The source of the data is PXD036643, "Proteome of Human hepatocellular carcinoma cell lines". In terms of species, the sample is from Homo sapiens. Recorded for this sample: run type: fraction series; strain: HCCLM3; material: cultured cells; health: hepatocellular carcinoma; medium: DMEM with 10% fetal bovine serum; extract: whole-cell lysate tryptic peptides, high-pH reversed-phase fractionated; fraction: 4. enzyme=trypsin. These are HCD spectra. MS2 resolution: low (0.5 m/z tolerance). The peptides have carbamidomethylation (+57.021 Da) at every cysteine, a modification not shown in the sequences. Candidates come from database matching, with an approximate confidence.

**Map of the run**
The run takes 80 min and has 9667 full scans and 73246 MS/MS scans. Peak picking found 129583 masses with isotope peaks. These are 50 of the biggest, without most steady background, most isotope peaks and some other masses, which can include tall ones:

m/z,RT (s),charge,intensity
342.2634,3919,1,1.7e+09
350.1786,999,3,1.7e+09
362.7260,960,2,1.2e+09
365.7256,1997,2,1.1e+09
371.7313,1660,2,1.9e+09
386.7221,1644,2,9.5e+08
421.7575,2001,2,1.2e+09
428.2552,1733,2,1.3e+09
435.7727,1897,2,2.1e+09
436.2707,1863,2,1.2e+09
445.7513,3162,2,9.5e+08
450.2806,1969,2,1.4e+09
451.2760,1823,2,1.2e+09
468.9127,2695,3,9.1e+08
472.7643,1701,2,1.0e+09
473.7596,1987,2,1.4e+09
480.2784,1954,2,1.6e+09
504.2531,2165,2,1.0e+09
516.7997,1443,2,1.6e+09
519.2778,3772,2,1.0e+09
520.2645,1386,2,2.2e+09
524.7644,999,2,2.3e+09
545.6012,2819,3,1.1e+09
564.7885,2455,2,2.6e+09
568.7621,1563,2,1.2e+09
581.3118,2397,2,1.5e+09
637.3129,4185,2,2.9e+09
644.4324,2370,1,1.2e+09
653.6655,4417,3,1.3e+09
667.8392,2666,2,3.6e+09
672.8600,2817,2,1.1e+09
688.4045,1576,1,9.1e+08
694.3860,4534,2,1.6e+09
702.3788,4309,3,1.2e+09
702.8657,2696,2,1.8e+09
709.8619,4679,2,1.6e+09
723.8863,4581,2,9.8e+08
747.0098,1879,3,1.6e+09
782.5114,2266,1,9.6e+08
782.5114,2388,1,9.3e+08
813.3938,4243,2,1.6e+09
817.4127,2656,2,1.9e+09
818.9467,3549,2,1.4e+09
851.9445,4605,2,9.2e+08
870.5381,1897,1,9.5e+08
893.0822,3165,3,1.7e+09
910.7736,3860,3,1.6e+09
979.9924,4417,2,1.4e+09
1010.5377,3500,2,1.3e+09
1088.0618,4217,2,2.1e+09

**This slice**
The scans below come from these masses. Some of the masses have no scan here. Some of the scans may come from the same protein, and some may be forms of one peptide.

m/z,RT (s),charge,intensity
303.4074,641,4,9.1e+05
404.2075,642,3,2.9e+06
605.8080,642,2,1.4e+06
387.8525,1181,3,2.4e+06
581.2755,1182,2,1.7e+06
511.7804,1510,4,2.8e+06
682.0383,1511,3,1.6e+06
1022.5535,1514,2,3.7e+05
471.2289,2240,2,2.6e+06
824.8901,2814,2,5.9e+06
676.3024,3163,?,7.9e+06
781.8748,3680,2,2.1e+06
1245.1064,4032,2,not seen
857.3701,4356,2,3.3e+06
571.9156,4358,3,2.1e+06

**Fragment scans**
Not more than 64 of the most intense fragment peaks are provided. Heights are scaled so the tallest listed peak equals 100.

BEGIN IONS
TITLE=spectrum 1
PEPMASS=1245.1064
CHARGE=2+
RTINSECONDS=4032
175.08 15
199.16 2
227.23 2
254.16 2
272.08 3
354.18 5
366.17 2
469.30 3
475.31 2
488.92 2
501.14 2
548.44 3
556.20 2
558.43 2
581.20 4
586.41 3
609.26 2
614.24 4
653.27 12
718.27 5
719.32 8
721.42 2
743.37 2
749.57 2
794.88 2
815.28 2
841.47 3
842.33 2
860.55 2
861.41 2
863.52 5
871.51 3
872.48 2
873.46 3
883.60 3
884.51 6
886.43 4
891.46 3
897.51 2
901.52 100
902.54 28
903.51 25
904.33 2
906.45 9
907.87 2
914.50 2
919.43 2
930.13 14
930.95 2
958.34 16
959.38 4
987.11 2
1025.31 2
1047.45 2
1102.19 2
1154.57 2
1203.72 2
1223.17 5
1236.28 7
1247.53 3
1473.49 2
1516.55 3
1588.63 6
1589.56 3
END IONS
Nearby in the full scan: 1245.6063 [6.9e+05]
Peptide matches:
#1 GLTMLDHEQVTPEDPGAQFLIR with a sodium ion in place of a proton (+21.982 Da); the site is not settled 90%
Source protein: SUMO-activating enzyme subunit 1 (SAE1, Q9UBE0)
Identified fragments: y(8) = 901.52, y(8) 13C = 902.54, y(1) = 175.08, b(6) = 653.27, p-H2O++ = 1236.28, b(14) = 1588.63, y(8)-NH3 = 884.51, b(14) 13C = 1589.56, b(3) = 272.08, a(8) = 891.46, b(11) = 1247.53, y(4) = 548.44, b(8) = 919.43, b(13) = 1473.49, b(9) = 1047.45, b(3)-H2O = 254.16

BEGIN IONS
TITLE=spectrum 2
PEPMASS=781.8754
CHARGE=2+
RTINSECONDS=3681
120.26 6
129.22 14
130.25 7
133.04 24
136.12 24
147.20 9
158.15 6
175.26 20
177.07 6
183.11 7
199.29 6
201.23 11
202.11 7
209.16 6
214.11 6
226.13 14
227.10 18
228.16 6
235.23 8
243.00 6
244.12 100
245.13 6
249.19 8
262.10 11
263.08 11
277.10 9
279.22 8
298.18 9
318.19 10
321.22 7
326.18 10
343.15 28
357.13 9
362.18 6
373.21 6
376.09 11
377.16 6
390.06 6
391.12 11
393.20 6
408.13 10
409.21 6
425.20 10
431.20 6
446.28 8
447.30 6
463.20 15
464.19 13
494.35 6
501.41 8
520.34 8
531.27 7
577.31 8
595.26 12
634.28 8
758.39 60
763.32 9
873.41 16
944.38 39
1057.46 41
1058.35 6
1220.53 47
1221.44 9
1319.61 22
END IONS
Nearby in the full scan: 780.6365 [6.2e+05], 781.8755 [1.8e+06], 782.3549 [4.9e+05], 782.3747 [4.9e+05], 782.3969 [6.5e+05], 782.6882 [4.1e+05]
Peptide matches:
#1 DQVYLADYGLSYR 99%
Source protein: Serine/threonine-protein kinase VRK2 (VRK2, Q86Y07)
Identified fragments: b(2) = 244.12, y(6) = 758.39, y(10) = 1220.53, y(9) = 1057.46, y(8) = 944.38, b(3) = 343.15, immonium Y = 136.12, y(11) = 1319.61, y(1) = 175.26, b(2)-NH3 = 227.10, y(7) = 873.41, b(2)-H2O = 226.13, y(5) = 595.26, y(3) = 425.20, b(3)-NH3 = 326.18, y(3)-NH3 = 408.13, y(10) 13C = 1221.44, y(5)-H2O = 577.31, y(2)-NH3 = 321.22, y(9) 13C = 1058.35, y(1)-NH3 = 158.15

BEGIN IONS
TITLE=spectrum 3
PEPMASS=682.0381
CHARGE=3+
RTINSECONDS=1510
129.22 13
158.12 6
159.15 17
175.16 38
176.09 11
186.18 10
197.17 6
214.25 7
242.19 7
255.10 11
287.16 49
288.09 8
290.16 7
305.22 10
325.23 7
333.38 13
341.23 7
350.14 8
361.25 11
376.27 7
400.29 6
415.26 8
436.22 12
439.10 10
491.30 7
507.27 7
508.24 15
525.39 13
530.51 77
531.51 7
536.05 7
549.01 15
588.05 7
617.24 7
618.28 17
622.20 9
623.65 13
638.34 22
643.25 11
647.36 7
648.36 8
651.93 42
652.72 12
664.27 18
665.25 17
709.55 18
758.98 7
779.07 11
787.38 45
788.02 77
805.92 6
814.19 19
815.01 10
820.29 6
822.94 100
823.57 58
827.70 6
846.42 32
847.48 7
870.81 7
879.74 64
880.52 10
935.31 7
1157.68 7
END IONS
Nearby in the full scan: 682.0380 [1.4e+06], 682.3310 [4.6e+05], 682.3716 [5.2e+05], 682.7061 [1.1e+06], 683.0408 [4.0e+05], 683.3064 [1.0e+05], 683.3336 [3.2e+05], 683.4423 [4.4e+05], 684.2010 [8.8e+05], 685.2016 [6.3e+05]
Peptide matches:
#1 TGQIAGVDKDGRPLQPHVR 99%
Source protein: Echinoderm microtubule-associated protein-like 4 (EML4, Q9HC35)
Identified fragments: y(15)++ = 822.94, y(9)++ = 530.51, y(16)++ = 879.74, b(3) = 287.16, y(14)++ = 787.38, y(11)++ = 651.93, y(1) = 175.16, y(7) = 846.42, y(15)-H2O++ = 814.19, y(12)++ = 709.55, y(5)-H2O or b(18)-H2O+++ = 618.28, b(2) = 159.15, y(4) = 508.24, y(15)+++ = 549.01, y(14)+++ = 525.39, b(9)++ = 436.22, y(13)++ = 758.98, y(7) 13C = 847.48, y(4)-NH3 = 491.30, y(10)++ = 588.05, y(10)-NH3 = 1157.68, b(4) = 400.29, y(1)-NH3 = 158.12

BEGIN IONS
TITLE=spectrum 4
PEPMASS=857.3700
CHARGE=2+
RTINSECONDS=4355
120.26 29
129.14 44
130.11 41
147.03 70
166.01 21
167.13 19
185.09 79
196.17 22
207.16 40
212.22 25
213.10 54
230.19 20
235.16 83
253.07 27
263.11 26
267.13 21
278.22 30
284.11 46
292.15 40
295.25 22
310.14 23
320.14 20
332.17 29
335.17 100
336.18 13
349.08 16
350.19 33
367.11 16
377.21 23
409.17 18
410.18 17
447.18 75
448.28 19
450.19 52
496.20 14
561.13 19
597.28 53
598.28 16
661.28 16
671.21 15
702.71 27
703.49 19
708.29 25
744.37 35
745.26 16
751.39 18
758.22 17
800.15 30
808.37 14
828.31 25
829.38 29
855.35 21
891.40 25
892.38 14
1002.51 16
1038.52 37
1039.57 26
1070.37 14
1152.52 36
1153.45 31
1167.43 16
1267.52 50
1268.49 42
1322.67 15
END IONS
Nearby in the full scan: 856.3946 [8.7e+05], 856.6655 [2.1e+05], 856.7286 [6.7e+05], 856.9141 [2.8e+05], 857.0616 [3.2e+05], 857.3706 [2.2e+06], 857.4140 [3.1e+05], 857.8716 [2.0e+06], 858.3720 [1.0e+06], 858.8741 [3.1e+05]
Peptide matches:
#1 DPPHNN(+0.98)FFFFDGMK 85%
#2 DPPHN(+0.98)NFFFFDGMK 5%
The doubt is over which residue is modified.
Source protein: SUMO-activating enzyme subunit 1 (SAE1, Q9UBE0)
Identified fragments, taking the likeliest candidate: y(3) = 335.17, a(2) = 185.09, b(4) = 447.18, y(1) = 147.03, b(2) = 213.10, y(5) = 597.28, y(4) = 450.19, y(10) = 1267.52, y(1)-H2O = 129.14, y(10) 13C = 1268.49, b(3)-H2O = 292.15, y(8) = 1038.52, y(6) = 744.37, y(13)++ = 800.15, y(2) = 278.22, y(11)++ = 702.71, y(8) 13C = 1039.57, y(7) = 891.40, b(3) = 310.14, b(4) 13C = 448.28, b(5) = 561.13, y(12)++ = 751.39, y(6) 13C = 745.26, y(5) 13C = 598.28, y(7) 13C = 892.38

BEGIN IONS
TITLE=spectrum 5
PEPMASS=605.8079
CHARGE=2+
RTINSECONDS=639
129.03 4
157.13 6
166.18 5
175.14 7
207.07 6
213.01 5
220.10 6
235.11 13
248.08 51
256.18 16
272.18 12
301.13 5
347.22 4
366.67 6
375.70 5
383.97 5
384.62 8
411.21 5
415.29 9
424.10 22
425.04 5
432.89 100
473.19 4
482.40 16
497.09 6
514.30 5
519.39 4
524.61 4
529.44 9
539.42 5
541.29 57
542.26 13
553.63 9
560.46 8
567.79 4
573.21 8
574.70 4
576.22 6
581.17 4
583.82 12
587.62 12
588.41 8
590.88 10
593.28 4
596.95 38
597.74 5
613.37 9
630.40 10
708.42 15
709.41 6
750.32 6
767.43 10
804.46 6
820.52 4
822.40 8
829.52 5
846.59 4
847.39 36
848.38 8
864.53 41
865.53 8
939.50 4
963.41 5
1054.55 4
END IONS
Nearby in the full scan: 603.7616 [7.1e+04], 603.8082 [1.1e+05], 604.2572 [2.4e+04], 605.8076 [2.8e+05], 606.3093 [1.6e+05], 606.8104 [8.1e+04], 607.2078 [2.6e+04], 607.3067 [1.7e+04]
Peptide matches:
#1 SCVPHTTRPR 99%
Source protein: Disks large homolog 3 (DLG3, Q92796)
Identified fragments: y(7)++ = 432.89, b(2) = 248.08, y(7) = 864.53, p-H2O++ = 596.95, y(8)++ = 482.40, y(2) = 272.18, y(6) = 767.43, y(5) = 630.40, y(5)-NH3 = 613.37, y(4) = 529.44, y(7) 13C = 865.53, y(1) = 175.14, y(1)-H2O = 157.13, a(2) = 220.10, y(6)-NH3 = 750.32, y(3)-NH3 = 411.21, b(8) = 939.50, b(3) = 347.22, b(5) = 581.17

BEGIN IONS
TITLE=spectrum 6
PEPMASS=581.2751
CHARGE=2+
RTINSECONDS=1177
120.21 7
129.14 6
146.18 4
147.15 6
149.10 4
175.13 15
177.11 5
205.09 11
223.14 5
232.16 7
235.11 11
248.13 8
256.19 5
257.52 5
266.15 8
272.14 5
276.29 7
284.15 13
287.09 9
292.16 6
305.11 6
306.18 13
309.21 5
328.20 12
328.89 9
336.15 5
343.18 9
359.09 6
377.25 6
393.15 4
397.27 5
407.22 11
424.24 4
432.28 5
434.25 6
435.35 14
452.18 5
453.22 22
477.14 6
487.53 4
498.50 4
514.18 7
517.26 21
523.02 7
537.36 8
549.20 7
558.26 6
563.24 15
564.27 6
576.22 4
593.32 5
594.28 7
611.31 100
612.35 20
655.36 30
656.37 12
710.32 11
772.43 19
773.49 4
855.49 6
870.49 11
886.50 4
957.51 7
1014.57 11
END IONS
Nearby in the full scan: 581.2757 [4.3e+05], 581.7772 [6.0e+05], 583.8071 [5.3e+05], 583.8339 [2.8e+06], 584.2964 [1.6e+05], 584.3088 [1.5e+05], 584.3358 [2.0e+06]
Peptide matches:
#1 FGSCVPHTTR 99%
Source protein: Disks large homolog 3 (DLG3, Q92796) (or a close relative)
Identified fragments: y(5) = 611.31, y(5) 13C = 612.35, y(1) = 175.13, y(5)++ = 306.18, y(9) = 1014.57, y(7) = 870.49, y(6) = 710.32, b(2) = 205.09, y(4) = 514.18, y(8) = 957.51, y(2) = 276.29, y(5)-NH3 = 594.28, b(3) = 292.16, y(3) = 377.25, b(4)-H2O = 434.25, y(5)-H2O = 593.32, b(4) = 452.18, a(2) = 177.11, a(4) = 424.24, b(8) = 886.50

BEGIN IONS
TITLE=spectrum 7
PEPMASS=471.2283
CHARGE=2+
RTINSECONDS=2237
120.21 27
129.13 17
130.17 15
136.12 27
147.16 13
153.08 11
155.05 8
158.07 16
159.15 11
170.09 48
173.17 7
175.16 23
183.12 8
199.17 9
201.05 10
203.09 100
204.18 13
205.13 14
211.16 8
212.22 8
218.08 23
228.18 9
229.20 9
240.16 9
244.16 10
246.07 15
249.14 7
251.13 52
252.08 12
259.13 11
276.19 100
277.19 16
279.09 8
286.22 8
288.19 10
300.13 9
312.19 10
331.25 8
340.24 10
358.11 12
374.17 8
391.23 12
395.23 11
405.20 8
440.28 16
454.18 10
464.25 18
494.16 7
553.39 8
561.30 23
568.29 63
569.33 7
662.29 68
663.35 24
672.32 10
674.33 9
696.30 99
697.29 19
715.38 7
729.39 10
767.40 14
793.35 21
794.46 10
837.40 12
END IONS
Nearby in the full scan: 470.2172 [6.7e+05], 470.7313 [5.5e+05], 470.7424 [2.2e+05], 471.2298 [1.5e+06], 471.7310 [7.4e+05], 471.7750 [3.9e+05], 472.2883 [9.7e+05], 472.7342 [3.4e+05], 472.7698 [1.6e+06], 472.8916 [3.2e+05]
Peptide matches:
#1 M(+15.99)KEYQAR 99%
Source protein: F-box/WD repeat-containing protein 10 (FBXW10, Q5XX13)
Identified fragments: b(2) = 276.19, b(5) = 696.30, b(4) = 568.29, immonium Y = 136.12, y(1) = 175.16, b(5) 13C = 697.29, y(2) = 246.07, b(6) = 767.40, b(2)-NH3 = 259.13, y(6) = 794.46, y(2)-NH3 = 229.20, y(2)-H2O = 228.18, b(3) = 405.20, y(3) = 374.17, b(4) 13C = 569.33

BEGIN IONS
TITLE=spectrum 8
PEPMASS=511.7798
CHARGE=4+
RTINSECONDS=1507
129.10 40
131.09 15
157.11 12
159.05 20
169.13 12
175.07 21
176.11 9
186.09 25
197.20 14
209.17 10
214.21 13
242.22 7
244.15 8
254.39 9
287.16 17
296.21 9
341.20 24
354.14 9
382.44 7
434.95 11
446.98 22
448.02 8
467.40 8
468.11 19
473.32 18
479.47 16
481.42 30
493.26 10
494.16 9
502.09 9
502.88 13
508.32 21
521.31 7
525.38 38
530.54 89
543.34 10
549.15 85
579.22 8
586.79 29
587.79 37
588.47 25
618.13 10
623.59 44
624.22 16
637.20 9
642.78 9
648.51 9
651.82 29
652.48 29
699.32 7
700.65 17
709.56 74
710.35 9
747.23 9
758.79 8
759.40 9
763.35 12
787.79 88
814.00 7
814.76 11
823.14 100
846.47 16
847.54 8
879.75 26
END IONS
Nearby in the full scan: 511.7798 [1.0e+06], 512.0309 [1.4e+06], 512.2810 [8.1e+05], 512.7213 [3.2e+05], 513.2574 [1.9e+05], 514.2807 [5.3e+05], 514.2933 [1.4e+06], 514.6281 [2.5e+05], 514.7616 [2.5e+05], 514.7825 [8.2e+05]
The same neutral mass as scan 3, at another charge and at about the same time. Shared peaks include that scan's y(11)++, y(12)++, y(13)++, y(14)++, y(14)+++, y(15)++, y(15)+++ and y(16)++.
Peptide matches:
#1 TGQIAGVDKDGRPLQPHVR 99%
Source protein: Echinoderm microtubule-associated protein-like 4 (EML4, Q9HC35)
Identified fragments: y(15)++ = 823.14, y(9)++ = 530.54, y(14)++ = 787.79, y(15)+++ = 549.15, y(12)++ = 709.56, y(14)+++ = 525.38, y(10)++ = 587.79, y(11)++ = 651.82, y(16)++ = 879.75, y(4) = 508.32, y(1) = 175.07, b(2) = 159.05, b(3) = 287.16, y(7) = 846.47, a(2) = 131.09, y(1)-H2O = 157.11, b(10)++ = 493.26, b(13)++ or y(18)+++ = 648.51, y(9)+++ = 354.14, y(7) 13C = 847.54, y(13)++ = 758.79, y(9)-H2O++ = 521.31, y(15)-H2O++ = 814.00

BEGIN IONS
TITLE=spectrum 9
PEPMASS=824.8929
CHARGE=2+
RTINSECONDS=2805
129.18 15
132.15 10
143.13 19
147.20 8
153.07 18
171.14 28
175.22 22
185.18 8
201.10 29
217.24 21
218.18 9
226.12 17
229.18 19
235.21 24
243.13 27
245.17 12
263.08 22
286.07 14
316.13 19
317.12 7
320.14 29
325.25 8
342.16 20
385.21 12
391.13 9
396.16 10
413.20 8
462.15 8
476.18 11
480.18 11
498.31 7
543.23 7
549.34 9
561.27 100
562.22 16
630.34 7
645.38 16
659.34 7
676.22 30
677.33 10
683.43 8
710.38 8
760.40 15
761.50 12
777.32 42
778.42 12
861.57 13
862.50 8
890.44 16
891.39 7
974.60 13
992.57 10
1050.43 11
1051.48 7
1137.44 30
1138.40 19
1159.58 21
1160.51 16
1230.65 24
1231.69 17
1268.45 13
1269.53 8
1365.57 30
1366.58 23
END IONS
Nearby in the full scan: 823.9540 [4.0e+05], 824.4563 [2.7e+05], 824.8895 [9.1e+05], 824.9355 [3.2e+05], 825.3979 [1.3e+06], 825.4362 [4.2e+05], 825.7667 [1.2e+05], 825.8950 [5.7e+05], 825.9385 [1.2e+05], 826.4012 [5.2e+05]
Peptide matches:
#1 AVIPMSCITN(+0.98)GSGANR 90%
#2 AVIPMSCITNGSGAN(+0.98)R 5%
The doubt is over which residue is modified.
Source protein: Echinoderm microtubule-associated protein-like 4 (EML4, Q9HC35)
Identified fragments, taking the likeliest candidate: y(6) = 561.27, y(8) = 777.32, y(11) = 1137.44, y(7) = 676.22, y(13) = 1365.57, b(2) = 171.14, y(13) 13C = 1366.58, y(1) = 175.22, y(3)-H2O = 342.16, a(2) = 143.13, y(11) 13C = 1138.40, b(2)-H2O = 153.07, y(9) = 890.44, y(6) 13C = 562.22, y(12) = 1268.45, y(8) 13C = 778.42, y(10) = 1050.43, y(7) 13C = 677.33, y(13)++ = 683.43, y(12) 13C = 1269.53, y(9) 13C = 891.39, y(10) 13C = 1051.48, y(6)-H2O = 543.23, y(7)-NH3 = 659.34

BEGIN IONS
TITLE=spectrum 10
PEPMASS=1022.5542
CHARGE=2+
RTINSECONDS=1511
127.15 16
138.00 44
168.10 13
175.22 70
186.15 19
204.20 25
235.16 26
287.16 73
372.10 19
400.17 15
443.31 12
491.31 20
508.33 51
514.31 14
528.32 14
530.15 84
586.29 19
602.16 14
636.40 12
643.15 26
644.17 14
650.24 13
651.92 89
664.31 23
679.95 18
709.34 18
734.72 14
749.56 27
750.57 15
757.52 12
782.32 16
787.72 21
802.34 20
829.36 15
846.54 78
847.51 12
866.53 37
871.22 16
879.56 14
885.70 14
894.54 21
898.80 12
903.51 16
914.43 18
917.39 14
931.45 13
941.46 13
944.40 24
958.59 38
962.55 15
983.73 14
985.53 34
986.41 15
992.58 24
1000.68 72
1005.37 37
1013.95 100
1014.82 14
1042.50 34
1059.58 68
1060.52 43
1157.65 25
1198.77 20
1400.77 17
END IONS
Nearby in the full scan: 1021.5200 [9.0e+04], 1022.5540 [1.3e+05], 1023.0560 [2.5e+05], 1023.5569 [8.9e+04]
Same neutral mass as scan 3, at another charge and at about the same time. The peaks in common include scan 3's y(1), y(4), y(7), y(9)++, y(11)++, y(12)++, y(14)++ and y(16)++.
Peptide matches:
#1 TGQIAGVDKDGRPLQPHVR 99%
Source protein: Echinoderm microtubule-associated protein-like 4 (EML4, Q9HC35)
Identified fragments: p-H2O++ = 1013.95, y(11)++ = 651.92, y(9)++ = 530.15, y(7) = 846.54, b(3) = 287.16, y(1) = 175.22, y(9) = 1059.58, y(4) = 508.33, y(9) 13C = 1060.52, b(11) = 1042.50, b(10) = 985.53, y(6) = 749.56, y(10)-NH3 = 1157.65, y(14)++ = 787.72, y(4)-NH3 = 491.31, b(12) = 1198.77, y(12)++ = 709.34, y(12)-NH3 = 1400.77, b(4) = 400.17, y(6) 13C = 750.57, b(10) 13C = 986.41, b(6) = 528.32, y(16)++ = 879.56, y(5) = 636.40, a(5) = 443.31, y(7) 13C = 847.51

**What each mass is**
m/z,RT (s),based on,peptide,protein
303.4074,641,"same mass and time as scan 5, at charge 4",SCVPHTTRPR,DLG3
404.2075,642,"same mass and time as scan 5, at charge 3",SCVPHTTRPR,DLG3
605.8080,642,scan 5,SCVPHTTRPR,DLG3
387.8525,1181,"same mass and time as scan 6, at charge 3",FGSCVPHTTR,DLG3 (or a close relative)
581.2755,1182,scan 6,FGSCVPHTTR,DLG3 (or a close relative)
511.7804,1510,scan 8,TGQIAGVDKDGRPLQPHVR,EML4
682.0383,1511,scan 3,TGQIAGVDKDGRPLQPHVR,EML4
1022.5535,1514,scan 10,TGQIAGVDKDGRPLQPHVR,EML4
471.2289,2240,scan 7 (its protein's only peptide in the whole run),M(+15.99)KEYQAR,FBXW10 (rests on one peptide)
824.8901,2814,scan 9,AVIPMSCITN(+0.98)GSGANR (site uncertain),EML4
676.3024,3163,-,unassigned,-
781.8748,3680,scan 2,DQVYLADYGLSYR,VRK2
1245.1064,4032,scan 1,GLTMLDHEQVTPEDPGAQFLIR with a sodium ion in place of a proton (+21.982 Da); the site is not settled,SAE1
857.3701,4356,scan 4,DPPHNN(+0.98)FFFFDGMK (site uncertain),SAE1
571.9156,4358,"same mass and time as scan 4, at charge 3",DPPHNN(+0.98)FFFFDGMK (site uncertain),SAE1

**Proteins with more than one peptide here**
- Scans 1 and 4: 2 peptides of SUMO-activating enzyme subunit 1 (SAE1, Q9UBE0). These scans cover residues 62-83 and 322-335 of its 346 residues.
- Scans 3, 8, 9 and 10: 2 peptides of Echinoderm microtubule-associated protein-like 4 (EML4, Q9HC35). These scans cover residues 76-91 and 326-344 of its 981 residues.
- Scans 5 and 6: 2 peptides of Disks large homolog 3 (DLG3, Q92796). These scans cover residues 652-663 of its 817 residues. 1 of the peptides could also come from a close relative.